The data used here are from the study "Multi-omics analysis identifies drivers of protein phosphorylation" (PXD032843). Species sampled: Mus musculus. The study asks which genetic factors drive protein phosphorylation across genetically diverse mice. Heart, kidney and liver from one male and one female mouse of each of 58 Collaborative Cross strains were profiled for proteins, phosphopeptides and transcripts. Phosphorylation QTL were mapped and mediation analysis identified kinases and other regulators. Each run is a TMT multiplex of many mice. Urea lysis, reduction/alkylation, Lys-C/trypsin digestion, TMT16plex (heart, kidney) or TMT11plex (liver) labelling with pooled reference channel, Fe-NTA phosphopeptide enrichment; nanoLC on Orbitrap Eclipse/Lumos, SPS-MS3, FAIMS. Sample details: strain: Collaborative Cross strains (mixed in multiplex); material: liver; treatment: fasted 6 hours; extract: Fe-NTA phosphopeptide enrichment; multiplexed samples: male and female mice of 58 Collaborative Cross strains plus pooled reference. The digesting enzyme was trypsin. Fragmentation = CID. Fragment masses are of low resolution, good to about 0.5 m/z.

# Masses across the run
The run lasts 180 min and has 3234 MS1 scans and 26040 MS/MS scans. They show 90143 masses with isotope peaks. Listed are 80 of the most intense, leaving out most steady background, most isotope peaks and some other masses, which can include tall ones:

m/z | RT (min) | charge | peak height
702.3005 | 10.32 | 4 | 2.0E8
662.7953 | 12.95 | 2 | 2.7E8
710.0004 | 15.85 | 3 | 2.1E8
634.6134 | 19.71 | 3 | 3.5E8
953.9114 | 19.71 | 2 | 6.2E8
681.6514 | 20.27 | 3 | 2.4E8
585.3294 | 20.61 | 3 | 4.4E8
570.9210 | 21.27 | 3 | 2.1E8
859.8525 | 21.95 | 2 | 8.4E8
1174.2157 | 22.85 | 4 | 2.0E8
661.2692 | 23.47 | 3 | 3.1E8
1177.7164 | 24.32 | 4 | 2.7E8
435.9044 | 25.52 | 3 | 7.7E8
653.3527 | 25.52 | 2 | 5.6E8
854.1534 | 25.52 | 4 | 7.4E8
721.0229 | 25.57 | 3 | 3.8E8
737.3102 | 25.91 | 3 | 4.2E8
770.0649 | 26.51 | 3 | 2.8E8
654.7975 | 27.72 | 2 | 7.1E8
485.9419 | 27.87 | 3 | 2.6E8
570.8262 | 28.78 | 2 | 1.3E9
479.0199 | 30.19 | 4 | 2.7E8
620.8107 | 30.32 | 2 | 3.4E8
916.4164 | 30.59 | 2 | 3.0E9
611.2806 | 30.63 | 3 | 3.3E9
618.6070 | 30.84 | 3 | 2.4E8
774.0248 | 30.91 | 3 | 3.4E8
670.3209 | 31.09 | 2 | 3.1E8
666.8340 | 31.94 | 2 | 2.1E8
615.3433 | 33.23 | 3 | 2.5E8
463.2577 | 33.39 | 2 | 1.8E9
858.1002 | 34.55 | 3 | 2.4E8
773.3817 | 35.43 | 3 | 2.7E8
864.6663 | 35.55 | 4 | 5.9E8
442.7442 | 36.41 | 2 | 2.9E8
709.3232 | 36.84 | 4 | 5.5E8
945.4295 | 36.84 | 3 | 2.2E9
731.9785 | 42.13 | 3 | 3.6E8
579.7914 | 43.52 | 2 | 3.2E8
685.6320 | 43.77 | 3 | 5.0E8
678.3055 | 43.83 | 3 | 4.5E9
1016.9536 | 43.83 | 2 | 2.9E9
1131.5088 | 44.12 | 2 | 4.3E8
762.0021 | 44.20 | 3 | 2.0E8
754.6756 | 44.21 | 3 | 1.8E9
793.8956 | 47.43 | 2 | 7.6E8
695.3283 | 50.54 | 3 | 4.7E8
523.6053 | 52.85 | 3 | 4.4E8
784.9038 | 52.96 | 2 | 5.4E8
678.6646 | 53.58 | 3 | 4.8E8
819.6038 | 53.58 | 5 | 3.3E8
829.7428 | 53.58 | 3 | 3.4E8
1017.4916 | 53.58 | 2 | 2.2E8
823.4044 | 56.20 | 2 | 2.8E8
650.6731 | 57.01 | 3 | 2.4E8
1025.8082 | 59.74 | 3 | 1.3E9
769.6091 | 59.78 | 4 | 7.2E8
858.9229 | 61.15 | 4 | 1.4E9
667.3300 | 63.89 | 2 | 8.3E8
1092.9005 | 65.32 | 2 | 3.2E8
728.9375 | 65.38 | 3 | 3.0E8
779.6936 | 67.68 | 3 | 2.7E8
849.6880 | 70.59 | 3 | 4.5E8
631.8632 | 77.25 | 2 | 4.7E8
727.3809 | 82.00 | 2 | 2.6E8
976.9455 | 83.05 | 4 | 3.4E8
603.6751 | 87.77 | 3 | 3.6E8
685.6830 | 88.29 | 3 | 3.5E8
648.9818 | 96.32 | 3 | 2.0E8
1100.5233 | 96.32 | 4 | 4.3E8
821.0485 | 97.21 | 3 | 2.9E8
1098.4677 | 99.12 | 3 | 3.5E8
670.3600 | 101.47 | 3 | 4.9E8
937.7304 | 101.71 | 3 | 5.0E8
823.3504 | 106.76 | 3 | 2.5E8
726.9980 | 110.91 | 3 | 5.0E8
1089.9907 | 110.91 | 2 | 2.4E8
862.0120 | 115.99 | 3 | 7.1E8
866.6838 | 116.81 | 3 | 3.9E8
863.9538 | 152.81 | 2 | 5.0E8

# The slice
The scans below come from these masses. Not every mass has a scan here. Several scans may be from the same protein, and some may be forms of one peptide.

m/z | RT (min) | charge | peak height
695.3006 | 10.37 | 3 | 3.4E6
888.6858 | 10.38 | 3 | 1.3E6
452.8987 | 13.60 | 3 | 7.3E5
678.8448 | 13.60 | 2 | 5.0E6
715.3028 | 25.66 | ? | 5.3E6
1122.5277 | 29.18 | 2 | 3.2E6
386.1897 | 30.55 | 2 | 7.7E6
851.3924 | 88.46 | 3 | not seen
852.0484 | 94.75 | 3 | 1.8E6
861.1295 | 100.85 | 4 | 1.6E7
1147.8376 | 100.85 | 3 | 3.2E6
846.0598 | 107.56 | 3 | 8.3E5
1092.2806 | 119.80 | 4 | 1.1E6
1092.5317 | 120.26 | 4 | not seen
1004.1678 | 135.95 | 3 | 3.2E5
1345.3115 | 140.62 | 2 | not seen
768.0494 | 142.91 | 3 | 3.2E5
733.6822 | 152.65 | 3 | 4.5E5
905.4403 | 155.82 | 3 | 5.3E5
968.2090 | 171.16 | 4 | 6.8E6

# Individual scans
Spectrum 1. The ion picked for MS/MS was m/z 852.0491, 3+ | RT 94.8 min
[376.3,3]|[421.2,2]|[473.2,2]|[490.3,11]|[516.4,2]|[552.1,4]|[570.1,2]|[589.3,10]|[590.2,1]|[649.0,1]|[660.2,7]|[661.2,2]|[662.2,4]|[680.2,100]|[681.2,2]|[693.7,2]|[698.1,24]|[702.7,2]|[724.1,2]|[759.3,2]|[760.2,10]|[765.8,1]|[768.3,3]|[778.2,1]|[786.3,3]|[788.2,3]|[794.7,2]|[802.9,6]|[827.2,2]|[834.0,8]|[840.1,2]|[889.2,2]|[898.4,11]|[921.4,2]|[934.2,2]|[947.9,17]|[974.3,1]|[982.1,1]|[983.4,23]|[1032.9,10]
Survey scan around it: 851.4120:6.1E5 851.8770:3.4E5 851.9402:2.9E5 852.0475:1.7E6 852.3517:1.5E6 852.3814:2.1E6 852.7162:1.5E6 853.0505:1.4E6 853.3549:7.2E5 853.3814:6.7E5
Best hit: [TMT6plex]-C[Carbamidomethyl]GS[Phospho]PSDSSTSEMMEVAVNK[TMT6plex]
Assignment confidence: 55%
Close rivals: [TMT6plex]-C[Carbamidomethyl]GSPSDSSTS[Phospho]EMMEVAVNK[TMT6plex] (confidence 10%); [TMT6plex]-C[Carbamidomethyl]GSPS[Phospho]DSSTSEMMEVAVNK[TMT6plex] (confidence 10%); [TMT6plex]-C[Carbamidomethyl]GSPSDS[Phospho]STSEMMEVAVNK[TMT6plex] (confidence 5%); other (confidence 20%)
These differ only in where the modification sits.
Protein: RAC-beta serine/threonine-protein kinase (Akt2, Q60823), if the peptide is right
Assignments (best match): 983.4 (b16++), 947.9 (b15++), 490.3 (y2), 898.4 (b14++), 589.3 (y3), 1032.9 (b17++), 834.0 (b13++), 660.2 (y4), 768.3 (b12++), 376.3 (y1), 889.2 (b14-H2O++), 934.2 (b16-H3PO4++), 661.2 (y4 M+1), 590.2 (y3 M+1)

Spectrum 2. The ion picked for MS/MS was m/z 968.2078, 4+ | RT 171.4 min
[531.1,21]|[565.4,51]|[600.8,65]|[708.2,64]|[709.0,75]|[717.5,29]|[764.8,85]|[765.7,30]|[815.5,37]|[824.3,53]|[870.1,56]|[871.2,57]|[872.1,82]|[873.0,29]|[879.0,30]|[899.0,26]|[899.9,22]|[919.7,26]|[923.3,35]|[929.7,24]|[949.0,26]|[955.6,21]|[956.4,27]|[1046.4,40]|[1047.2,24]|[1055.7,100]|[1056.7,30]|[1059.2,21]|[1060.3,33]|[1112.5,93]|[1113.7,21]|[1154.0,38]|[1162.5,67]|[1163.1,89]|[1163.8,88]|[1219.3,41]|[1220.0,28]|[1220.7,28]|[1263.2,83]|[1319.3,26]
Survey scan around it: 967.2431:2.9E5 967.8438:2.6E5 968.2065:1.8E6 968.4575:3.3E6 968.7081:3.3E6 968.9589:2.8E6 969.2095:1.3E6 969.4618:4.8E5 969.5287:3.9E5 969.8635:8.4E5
Best hit: [TMT6plex]-YFDDEFTAQSITITPPDRYDS[Phospho]LDPLELDQR
Assignment confidence: 55%
Close rivals: [TMT6plex]-YFDDEFTAQSITITPPDRY[Phospho]DSLDPLELDQR (confidence 30%); other (confidence 15%)
These differ only in where the modification sits.
Protein: RAC-beta serine/threonine-protein kinase (Akt2, Q60823)
Assignments (best match): 1055.7 (y17++), 1162.5 (y19++), 1219.3 (y20++), 1046.4 (b6), 717.5 (b10++), 956.4 (y15++), 1047.2 (b6 M+1), 531.1 (y4)

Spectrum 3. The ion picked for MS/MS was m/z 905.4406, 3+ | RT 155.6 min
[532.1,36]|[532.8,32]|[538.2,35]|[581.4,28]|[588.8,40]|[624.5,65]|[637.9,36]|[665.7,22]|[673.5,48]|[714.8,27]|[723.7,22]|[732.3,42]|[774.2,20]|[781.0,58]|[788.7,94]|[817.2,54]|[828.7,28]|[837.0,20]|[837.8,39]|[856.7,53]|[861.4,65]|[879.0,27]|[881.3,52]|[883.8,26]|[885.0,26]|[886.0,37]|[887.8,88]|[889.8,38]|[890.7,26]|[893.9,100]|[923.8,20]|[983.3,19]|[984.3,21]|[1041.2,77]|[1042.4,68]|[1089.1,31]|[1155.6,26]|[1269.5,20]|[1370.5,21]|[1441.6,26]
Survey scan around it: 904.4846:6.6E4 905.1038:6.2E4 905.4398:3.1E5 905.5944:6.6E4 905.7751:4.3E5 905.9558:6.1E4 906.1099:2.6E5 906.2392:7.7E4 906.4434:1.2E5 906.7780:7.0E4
Best hit: [TMT6plex]-DQS[Phospho]PASHEIATNLGDFAISLYR
Assignment confidence: 65%
Close rivals: [TMT6plex]-DQSPAS[Phospho]HEIATNLGDFAISLYR (confidence 25%)
These differ only in where the modification sits.
Protein: Alpha-1-antitrypsin 1-2 (Serpina1b, P22599) (or a close relative)
Assignments (best match): 788.7 (b13-H3PO4++), 624.5 (b10-H3PO4++), 781.0 (b12++), 817.2 (b14-H3PO4++), 673.5 (b10++), 732.3 (b12-H3PO4++), 588.8 (b9-H3PO4++), 837.8 (b13++), 637.9 (b9++), 538.2 (y4), 1089.1 (b18++), 581.4 (b8++), 828.7 (b13-H2O++), 714.8 (b11-H2O++), 723.7 (b11++), 984.3 (y8), 923.8 (b15++), 983.3 (b17-H3PO4++)

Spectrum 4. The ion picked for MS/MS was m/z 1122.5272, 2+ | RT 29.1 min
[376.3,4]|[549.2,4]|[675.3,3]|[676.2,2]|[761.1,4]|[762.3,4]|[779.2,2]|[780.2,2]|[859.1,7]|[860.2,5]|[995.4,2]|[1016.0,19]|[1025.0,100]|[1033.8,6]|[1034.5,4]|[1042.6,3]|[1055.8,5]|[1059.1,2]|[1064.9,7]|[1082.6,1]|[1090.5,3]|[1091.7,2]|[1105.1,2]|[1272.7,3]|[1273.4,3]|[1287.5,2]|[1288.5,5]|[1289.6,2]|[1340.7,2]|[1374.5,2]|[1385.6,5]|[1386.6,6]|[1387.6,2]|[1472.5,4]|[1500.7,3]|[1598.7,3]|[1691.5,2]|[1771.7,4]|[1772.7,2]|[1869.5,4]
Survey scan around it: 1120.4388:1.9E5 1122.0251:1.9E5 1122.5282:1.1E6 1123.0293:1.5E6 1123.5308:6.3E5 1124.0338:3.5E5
Best hit: [TMT6plex]-SYS[Phospho]PDGK[TMT6plex]ES[Phospho]PSDK[TMT6plex]
Assignment confidence: 70%
Close rivals: [TMT6plex]-S[Phospho]YSPDGK[TMT6plex]ES[Phospho]PSDK[TMT6plex] (confidence 15%); other (confidence 15%)
These differ only in where the modification sits.
Protein: Matrin-3 (Matr3, Q8K310)
Assignments (best match): 859.1 (b5), 376.3 (y1), 549.2 (b3-H3PO4), 761.1 (b5-H3PO4), 675.3 (y4), 1273.4 (b7), 1500.7 (y9), 1287.5 (y8-H3PO4), 676.2 (y4 M+1)

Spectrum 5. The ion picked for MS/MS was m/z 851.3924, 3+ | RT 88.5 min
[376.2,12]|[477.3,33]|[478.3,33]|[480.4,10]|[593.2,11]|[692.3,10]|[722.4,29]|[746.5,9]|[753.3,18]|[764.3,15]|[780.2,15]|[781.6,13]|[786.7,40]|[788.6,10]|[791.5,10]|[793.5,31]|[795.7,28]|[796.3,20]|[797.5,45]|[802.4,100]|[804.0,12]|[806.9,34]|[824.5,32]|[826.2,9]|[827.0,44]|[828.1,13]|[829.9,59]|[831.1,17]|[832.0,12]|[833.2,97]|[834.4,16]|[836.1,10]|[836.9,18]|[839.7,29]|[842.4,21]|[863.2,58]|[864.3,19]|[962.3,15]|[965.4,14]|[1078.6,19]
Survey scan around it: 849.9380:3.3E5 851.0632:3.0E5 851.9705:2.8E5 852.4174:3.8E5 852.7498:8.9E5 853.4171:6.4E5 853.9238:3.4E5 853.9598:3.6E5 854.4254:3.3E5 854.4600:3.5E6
Best hit: [TMT6plex]-S[Phospho]PSDM[Oxidation]ATSGFHFVPC[Carbamidomethyl]ETK[TMT6plex]
Assignment confidence: 40%
Close rivals: [TMT6plex]-SPSDM[Oxidation]ATS[Phospho]GFHFVPC[Carbamidomethyl]ETK[TMT6plex] (confidence 35%); [TMT6plex]-SPSDM[Oxidation]AT[Phospho]SGFHFVPC[Carbamidomethyl]ETK[TMT6plex] (confidence 10%); [TMT6plex]-SPS[Phospho]DM[Oxidation]ATSGFHFVPC[Carbamidomethyl]ETK[TMT6plex] (confidence 5%)
These differ only in where the modification sits.
Protein: Tetratricopeptide repeat protein 39B (Ttc39b, Q8BYY4)
Assignments (best match): 863.2 (y5), 786.7 (b12-H2O++), 477.3 (y2), 722.4 (b11++), 795.7 (b12++), 1078.6 (y17++), 864.3 (y5 M+1), 962.3 (y6), 376.2 (y1)

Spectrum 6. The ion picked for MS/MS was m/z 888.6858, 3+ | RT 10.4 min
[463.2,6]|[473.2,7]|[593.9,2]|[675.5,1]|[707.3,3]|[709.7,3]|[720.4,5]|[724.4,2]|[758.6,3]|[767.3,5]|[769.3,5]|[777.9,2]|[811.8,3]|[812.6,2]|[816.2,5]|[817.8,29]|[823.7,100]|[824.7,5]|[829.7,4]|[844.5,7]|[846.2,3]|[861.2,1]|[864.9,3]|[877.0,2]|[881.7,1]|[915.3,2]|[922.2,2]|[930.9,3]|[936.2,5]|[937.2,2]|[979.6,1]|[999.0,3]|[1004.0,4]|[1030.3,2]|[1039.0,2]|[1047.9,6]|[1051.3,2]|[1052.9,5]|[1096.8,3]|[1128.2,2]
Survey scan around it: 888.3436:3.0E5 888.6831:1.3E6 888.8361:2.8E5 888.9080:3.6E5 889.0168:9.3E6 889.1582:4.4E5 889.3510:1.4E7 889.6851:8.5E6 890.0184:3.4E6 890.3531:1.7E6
Best hit: [TMT6plex]-QNGSNDS[Phospho]DRYS[Phospho]DNDEDSK[TMT6plex]
Assignment confidence: 60%
Close rivals: [TMT6plex]-QNGS[Phospho]NDSDRYS[Phospho]DNDEDSK[TMT6plex] (confidence 20%); other (confidence 20%)
These differ only in where the modification sits.
Protein: Lamina-associated polypeptide 2, isoforms beta/delta/epsilon/gamma (Tmpo, Q61029)
Assignments (best match): 817.8 (y11-H2O++), 463.2 (y2), 1047.9 (y16-H3PO4++), 769.3 (y10++), 720.4 (y10-H3PO4++), 936.2 (y6), 707.3 (y4), 864.9 (b12++), 1096.8 (y16++), 758.6 (b11-H3PO4++), 777.9 (y11-H3PO4++), 937.2 (y6 M+1)

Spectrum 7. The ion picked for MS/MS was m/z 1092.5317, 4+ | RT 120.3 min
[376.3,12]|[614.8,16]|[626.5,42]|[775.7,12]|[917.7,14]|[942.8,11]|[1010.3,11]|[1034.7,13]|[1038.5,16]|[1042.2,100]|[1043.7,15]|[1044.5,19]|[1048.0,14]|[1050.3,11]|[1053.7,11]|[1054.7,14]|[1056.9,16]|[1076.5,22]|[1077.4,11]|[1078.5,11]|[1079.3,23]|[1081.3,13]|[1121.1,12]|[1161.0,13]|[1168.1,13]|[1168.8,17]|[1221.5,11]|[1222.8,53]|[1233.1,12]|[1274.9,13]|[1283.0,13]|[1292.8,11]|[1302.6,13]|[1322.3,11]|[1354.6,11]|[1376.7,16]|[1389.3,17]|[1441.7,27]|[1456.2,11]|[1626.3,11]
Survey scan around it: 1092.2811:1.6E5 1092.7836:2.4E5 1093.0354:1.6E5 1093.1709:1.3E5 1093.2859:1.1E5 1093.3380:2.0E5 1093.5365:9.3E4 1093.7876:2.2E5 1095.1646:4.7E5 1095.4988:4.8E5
Best hit: [TMT6plex]-SGGAS[Phospho]EPLLPHQPSLETQLYC[Carbamidomethyl]GQAEGGSEGPSTSGTLK[TMT6plex] via the M+1 peak
Assignment confidence: 15%
Close rivals: [TMT6plex]-SGGASEPLLPHQPSLETQLYC[Carbamidomethyl]GQAEGGSEGPSTS[Phospho]GTLK[TMT6plex] via the M+1 peak (confidence 10%); [TMT6plex]-SGGASEPLLPHQPS[Phospho]LETQLYC[Carbamidomethyl]GQAEGGSEGPSTSGTLK[TMT6plex] via the M+1 peak (confidence 5%); [TMT6plex]-SGGASEPLLPHQPSLETQLYC[Carbamidomethyl]GQAEGGS[Phospho]EGPSTSGTLK[TMT6plex] via the M+1 peak (confidence 5%); other (confidence 65%)
These differ only in where the modification sits.
Protein: Band 3 anion transport protein (Slc4a1, P04919), if the peptide is right
Assignments (best match): 1076.5 (y9), 376.3 (y1), 1292.8 (y11), 1050.3 (y28+++), 1077.4 (y9 M+1)

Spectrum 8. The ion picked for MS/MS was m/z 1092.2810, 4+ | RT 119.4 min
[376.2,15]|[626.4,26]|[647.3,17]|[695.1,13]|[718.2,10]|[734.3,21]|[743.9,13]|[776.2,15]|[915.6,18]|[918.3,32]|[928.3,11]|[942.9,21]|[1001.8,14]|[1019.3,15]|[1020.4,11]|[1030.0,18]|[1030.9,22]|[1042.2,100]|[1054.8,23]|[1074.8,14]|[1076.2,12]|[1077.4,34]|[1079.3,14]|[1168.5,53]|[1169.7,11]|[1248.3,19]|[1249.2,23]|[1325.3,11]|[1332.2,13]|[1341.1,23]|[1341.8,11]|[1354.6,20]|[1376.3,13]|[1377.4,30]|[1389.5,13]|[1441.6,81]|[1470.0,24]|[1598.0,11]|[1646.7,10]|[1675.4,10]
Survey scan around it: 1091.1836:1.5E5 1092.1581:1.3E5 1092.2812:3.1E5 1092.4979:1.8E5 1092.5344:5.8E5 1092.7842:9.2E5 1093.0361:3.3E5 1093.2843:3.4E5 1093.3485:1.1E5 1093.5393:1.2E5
Best hit: [TMT6plex]-SGGASEPLLPHQPSLETQLYC[Carbamidomethyl]GQAEGGS[Phospho]EGPSTSGTLK[TMT6plex]
Assignment confidence: 45%
Close rivals: [TMT6plex]-SGGASEPLLPHQPSLETQLYC[Carbamidomethyl]GQAEGGSEGPS[Phospho]TSGTLK[TMT6plex] (confidence 30%); [TMT6plex]-SGGASEPLLPHQPSLETQLYC[Carbamidomethyl]GQAEGGSEGPST[Phospho]SGTLK[TMT6plex] (confidence 5%); other (confidence 20%)
These differ only in where the modification sits.
Protein: Band 3 anion transport protein (Slc4a1, P04919)
Assignments (best match): 1168.5 (b20++), 1341.1 (y24-H3PO4++ or b23++), 734.3 (y5), 1354.6 (y11-H2O), 1248.3 (b21++), 915.6 (b16++), 1030.0 (b18++), 647.3 (y4), 1019.3 (y8), 376.2 (y1), 1376.3 (b24++), 743.9 (y13++), 1076.2 (y9), 928.3 (b8), 1020.4 (y8 M+1), 718.2 (b6)

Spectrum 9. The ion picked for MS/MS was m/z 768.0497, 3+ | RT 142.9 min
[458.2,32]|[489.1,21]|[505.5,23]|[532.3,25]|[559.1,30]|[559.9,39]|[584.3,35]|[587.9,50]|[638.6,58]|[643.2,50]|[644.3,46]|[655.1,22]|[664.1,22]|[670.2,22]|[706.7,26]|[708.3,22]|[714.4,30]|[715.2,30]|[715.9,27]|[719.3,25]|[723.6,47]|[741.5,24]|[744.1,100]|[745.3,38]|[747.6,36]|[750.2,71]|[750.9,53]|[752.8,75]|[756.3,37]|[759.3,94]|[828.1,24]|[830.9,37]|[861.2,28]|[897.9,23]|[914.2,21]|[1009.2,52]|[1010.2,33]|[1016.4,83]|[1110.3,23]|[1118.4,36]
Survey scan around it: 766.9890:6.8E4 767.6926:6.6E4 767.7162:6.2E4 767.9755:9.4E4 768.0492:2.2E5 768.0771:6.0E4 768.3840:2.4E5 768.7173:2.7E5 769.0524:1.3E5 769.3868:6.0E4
Best hit: [TMT6plex]-TSS[Phospho]LDTITGPYLTGQWPR
Assignment confidence: 40%
Close rivals: [TMT6plex]-TS[Phospho]SLDTITGPYLTGQWPR (confidence 35%); [TMT6plex]-TSSLDT[Phospho]ITGPYLTGQWPR (confidence 10%); other (confidence 15%)
These differ only in where the modification sits.
Protein: Glucocorticoid-induced transcript 1 protein (Glcci1, Q8K3I9)
Assignments (best match): 744.1 (y6), 1016.4 (b16++), 638.6 (y11++), 587.9 (y10++), 643.2 (y5), 723.6 (b11++), 745.3 (y13++), 830.9 (b13++), 584.3 (b9-H2O++), 458.2 (y3), 714.4 (b11-H2O++), 559.1 (y9++), 1110.3 (b8-H2O), 670.2 (a4), 914.2 (b6)

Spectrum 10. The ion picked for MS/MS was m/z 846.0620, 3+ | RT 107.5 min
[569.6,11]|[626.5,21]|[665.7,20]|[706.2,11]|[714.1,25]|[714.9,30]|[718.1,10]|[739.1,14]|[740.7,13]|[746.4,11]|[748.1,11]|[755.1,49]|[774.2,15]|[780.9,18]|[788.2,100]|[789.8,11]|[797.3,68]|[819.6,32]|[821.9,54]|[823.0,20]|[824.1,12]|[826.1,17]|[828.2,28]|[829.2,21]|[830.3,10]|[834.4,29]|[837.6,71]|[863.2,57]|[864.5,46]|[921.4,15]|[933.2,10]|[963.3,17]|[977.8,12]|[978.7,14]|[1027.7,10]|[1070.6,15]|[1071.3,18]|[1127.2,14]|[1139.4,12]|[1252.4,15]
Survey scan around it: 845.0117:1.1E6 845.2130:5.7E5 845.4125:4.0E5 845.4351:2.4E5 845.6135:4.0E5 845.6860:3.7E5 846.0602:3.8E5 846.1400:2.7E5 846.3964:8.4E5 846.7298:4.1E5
Best hit: [TMT6plex]-S[Phospho]PSDMATSGFHFVPC[Carbamidomethyl]ETK[TMT6plex]
Assignment confidence: 75%
Close rivals: [TMT6plex]-SPS[Phospho]DMATSGFHFVPC[Carbamidomethyl]ETK[TMT6plex] (confidence 10%); other (confidence 15%)
These differ only in where the modification sits.
Protein: Tetratricopeptide repeat protein 39B (Ttc39b, Q8BYY4)
Assignments (best match): 788.2 (b12++ or b13-H3PO4++), 837.6 (b13++), 863.2 (y5), 819.6 (y12++), 714.1 (y17+++ or b11++), 665.7 (b11-H3PO4++), 1070.6 (y17++), 921.4 (y14++), 978.7 (y15++), 739.1 (b12-H3PO4++)

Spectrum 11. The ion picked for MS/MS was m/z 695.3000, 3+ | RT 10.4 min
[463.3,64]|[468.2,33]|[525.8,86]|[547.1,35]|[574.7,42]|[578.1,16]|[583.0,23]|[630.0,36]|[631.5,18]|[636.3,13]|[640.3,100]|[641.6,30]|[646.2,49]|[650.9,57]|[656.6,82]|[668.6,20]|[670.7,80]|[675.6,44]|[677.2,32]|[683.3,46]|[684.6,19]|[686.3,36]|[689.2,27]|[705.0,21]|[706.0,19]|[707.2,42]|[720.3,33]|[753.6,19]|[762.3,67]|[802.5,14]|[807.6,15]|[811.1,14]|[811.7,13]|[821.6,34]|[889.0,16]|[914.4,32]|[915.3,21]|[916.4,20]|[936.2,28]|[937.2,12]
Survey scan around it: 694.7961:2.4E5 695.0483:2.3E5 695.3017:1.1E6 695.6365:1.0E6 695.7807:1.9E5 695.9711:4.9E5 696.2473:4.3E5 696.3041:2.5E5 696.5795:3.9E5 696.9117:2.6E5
Best hit: [TMT6plex]-DSDRYS[Phospho]DNDEDSK[TMT6plex]
Assignment confidence: 90%
Close rivals: [TMT6plex]-DS[Phospho]DRYSDNDEDSK[TMT6plex] (confidence 5%)
These differ only in where the modification sits.
Protein: Lamina-associated polypeptide 2, isoforms beta/delta/epsilon/gamma (Tmpo, Q61029)
Assignments (best match): 640.3 (b9-H3PO4++), 762.3 (b11-H3PO4++), 463.3 (y2), 574.7 (b7++), 707.2 (y4), 547.1 (b3), 936.2 (y6), 583.0 (b8-H3PO4++), 705.0 (b10-H3PO4++), 753.6 (b10++), 578.1 (y3), 811.1 (b11++), 937.2 (y6 M+1)

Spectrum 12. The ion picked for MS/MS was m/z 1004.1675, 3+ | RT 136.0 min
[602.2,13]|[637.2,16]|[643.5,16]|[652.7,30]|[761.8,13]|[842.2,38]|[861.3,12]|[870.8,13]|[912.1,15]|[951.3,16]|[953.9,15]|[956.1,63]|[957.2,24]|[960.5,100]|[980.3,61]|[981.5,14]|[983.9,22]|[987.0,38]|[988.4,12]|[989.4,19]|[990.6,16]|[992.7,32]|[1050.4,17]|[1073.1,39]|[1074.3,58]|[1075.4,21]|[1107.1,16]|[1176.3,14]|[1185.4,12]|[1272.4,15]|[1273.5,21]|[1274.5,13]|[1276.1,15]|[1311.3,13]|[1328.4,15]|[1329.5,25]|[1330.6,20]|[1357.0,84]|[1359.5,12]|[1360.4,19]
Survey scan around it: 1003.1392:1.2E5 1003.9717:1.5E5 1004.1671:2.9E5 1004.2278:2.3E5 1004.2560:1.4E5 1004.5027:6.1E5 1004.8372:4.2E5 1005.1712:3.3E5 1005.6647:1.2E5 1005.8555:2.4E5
Best hit: [TMT6plex]-SSDPTQDLPGTPLLS[Phospho]PSSSTSALSVTR
Assignment confidence: 15%
Close rivals: [TMT6plex]-SSDPTQDLPGTPLLSPSSSTSALS[Phospho]VTR (confidence 10%); [TMT6plex]-SSDPTQDLPGTPLLSPSSSTS[Phospho]ALSVTR (confidence 10%); [TMT6plex]-SSDPTQDLPGTPLLSPSSS[Phospho]TSALSVTR (confidence 5%); other (confidence 60%)
These differ only in where the modification sits.
Protein: Protein TANC1 (Tanc1, Q0VGY8), if the peptide is right
Assignments (best match): 960.5 (b7 or y19-H2O++), 1073.1 (b8), 842.2 (y16++), 992.7 (b17-H2O++), 1328.4 (b11), 1359.5 (y13), 861.3 (b15-H3PO4++)

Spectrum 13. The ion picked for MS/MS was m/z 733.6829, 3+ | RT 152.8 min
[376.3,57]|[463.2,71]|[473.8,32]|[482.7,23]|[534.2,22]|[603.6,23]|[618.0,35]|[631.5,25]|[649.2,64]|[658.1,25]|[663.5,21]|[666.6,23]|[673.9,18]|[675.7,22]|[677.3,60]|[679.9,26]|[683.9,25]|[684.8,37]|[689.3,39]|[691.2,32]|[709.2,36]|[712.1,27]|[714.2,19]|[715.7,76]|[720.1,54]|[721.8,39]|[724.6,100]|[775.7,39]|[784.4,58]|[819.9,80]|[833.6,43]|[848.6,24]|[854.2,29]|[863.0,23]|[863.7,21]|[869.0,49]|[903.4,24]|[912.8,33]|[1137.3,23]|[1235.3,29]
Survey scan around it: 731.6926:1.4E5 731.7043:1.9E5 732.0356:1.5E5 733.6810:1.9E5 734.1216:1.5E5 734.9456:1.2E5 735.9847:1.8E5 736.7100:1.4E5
Best hit: [Acetyl]-S[Phospho]AIQNLHSFDPFADASK[TMT6plex]
Assignment confidence: 90%
Close rivals: [Acetyl]-SAIQNLHS[Phospho]FDPFADASK[TMT6plex] (confidence 10%)
These differ only in where the modification sits.
Protein: Eukaryotic translation initiation factor 1 (Eif1, P48024)
Assignments (best match): 819.9 (b15-H3PO4++), 463.2 (y2), 649.2 (y4), 784.4 (b14-H3PO4++), 376.3 (y1), 720.1 (y5), 869.0 (b15++), 833.6 (b14++), 775.7 (b13++), 912.8 (b16++), 691.2 (b12-H3PO4++), 1235.3 (b10), 903.4 (y14++ or b16-H2O++), 1137.3 (b10-H3PO4), 482.7 (y7++), 666.6 (b11++), 863.0 (b16-H3PO4++), 534.2 (y3)

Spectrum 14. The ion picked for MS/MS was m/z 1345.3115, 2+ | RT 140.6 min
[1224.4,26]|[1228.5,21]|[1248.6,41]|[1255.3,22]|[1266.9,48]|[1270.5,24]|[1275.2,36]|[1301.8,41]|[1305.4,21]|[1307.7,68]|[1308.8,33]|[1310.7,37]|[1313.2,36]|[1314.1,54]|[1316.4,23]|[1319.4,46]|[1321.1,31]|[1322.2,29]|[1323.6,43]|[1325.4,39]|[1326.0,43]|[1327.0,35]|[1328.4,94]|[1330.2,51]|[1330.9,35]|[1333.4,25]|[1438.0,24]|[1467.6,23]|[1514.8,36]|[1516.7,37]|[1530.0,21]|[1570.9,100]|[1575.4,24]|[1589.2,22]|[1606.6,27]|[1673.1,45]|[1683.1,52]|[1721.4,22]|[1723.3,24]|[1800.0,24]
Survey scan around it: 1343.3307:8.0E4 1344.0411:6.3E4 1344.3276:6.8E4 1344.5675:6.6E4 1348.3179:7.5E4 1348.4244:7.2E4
Best hit: not identified

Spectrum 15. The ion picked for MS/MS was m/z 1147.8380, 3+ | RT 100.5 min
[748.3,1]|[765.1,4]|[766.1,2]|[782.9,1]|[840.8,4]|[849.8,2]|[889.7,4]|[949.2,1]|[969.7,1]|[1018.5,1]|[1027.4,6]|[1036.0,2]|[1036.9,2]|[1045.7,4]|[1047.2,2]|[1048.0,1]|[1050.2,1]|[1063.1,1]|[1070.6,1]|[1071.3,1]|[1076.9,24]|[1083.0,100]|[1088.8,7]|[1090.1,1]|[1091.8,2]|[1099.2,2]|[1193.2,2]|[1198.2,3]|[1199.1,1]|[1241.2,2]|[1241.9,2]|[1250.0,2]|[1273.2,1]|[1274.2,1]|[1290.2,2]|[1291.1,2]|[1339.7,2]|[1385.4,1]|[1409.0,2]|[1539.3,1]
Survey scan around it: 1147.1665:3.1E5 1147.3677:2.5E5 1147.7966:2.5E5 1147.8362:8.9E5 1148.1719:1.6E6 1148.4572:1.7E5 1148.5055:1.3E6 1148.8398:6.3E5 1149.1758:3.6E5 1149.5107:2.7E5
Best hit: [TMT6plex]-K[TMT6plex]LPELNWRS[Phospho]DEEDEDS[Phospho]DFGEEQR
Assignment confidence: 90%
Protein: Glycerol-3-phosphate acyltransferase 1, mitochondrial (Gpam, Q61586)
Assignments: 1027.4 (b13-H3PO4++), 765.1 (y6), 1198.2 (b15++), 1291.1 (y10), 1339.7 (b7), 849.8 (y20-H3PO4+++), 1047.2 (y8), 766.1 (y6 M+1)

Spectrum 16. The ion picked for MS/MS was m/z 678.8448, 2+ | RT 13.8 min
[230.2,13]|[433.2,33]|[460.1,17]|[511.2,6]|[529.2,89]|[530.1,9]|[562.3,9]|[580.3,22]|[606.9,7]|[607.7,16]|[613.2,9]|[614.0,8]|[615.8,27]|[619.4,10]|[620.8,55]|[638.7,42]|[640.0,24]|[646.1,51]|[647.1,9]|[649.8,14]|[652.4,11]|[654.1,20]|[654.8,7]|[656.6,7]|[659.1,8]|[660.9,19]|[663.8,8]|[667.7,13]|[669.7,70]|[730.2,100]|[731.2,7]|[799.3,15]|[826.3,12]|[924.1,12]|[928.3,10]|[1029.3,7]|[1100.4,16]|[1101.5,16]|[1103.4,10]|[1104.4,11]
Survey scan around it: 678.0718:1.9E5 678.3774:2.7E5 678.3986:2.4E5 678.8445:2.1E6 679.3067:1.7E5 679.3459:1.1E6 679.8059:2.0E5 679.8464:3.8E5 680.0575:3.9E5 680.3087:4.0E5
Best hit: [TMT6plex]-TES[Phospho]PAEGK[TMT6plex]
Assignment confidence: 98%
Protein: Matrin-3 (Matr3, Q8K310)
Assignments: 730.2 (y5), 529.2 (b3-H3PO4), 669.7 (precursor-H2O++), 433.2 (y2), 460.1 (b2), 799.3 (y6-H3PO4), 924.1 (b6), 826.3 (b6-H3PO4), 928.3 (y7-H3PO4), 530.1 (b3-H3PO4 M+1), 562.3 (y3), 731.2 (y5 M+1)

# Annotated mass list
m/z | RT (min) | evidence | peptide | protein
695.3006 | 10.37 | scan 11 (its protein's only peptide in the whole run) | [TMT6plex]-DSDRYS[Phospho]DNDEDSK[TMT6plex] (site uncertain) | Tmpo (rests on one peptide)
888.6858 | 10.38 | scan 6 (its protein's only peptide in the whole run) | [TMT6plex]-QNGSNDS[Phospho]DRYS[Phospho]DNDEDSK[TMT6plex] (site uncertain) | Tmpo (rests on one peptide)
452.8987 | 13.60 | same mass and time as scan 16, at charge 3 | [TMT6plex]-TES[Phospho]PAEGK[TMT6plex] | Matr3
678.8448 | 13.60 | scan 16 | [TMT6plex]-TES[Phospho]PAEGK[TMT6plex] | Matr3
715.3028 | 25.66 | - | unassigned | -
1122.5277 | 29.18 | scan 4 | [TMT6plex]-SYS[Phospho]PDGK[TMT6plex]ES[Phospho]PSDK[TMT6plex] (site uncertain) | Matr3
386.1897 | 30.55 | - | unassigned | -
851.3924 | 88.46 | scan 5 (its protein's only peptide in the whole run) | [TMT6plex]-S[Phospho]PSDM[Oxidation]ATSGFHFVPC[Carbamidomethyl]ETK[TMT6plex] (site uncertain) | Ttc39b (rests on one peptide)
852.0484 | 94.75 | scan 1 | [TMT6plex]-C[Carbamidomethyl]GS[Phospho]PSDSSTSEMMEVAVNK[TMT6plex] (uncertain) | Akt2, if the peptide is right
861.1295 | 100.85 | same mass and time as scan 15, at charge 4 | [TMT6plex]-K[TMT6plex]LPELNWRS[Phospho]DEEDEDS[Phospho]DFGEEQR | Gpam
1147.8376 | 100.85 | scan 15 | [TMT6plex]-K[TMT6plex]LPELNWRS[Phospho]DEEDEDS[Phospho]DFGEEQR | Gpam
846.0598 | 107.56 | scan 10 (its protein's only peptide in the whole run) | [TMT6plex]-S[Phospho]PSDMATSGFHFVPC[Carbamidomethyl]ETK[TMT6plex] (site uncertain) | Ttc39b (rests on one peptide)
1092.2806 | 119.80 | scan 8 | [TMT6plex]-SGGASEPLLPHQPSLETQLYC[Carbamidomethyl]GQAEGGS[Phospho]EGPSTSGTLK[TMT6plex] (site uncertain) | Slc4a1
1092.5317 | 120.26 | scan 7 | [TMT6plex]-SGGAS[Phospho]EPLLPHQPSLETQLYC[Carbamidomethyl]GQAEGGSEGPSTSGTLK[TMT6plex] via the M+1 peak (only a guess) | Slc4a1, if the peptide is right
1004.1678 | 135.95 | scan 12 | [TMT6plex]-SSDPTQDLPGTPLLS[Phospho]PSSSTSALSVTR (only a guess) | Tanc1, if the peptide is right
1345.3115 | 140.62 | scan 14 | unassigned | -
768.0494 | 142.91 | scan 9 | [TMT6plex]-TSS[Phospho]LDTITGPYLTGQWPR (site uncertain) | Glcci1
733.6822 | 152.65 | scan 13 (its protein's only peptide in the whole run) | [Acetyl]-S[Phospho]AIQNLHSFDPFADASK[TMT6plex] (site uncertain) | Eif1 (rests on one peptide)
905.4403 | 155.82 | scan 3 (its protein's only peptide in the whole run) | [TMT6plex]-DQS[Phospho]PASHEIATNLGDFAISLYR (site uncertain) | Serpina1b (or a close relative) (rests on one peptide)
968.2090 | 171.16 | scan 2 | [TMT6plex]-YFDDEFTAQSITITPPDRYDS[Phospho]LDPLELDQR (site uncertain) | Akt2

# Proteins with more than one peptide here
- Scans 4 and 16: 2 peptides of Matrin-3 (Matr3, Q8K310). These scans cover residues 596-608 and 617-624 of its 846 residues.
- Scans 6 and 11: 2 peptides of Lamina-associated polypeptide 2, isoforms beta/delta/epsilon/gamma (Tmpo, Q61029). These scans cover residues 173-190 of its 452 residues.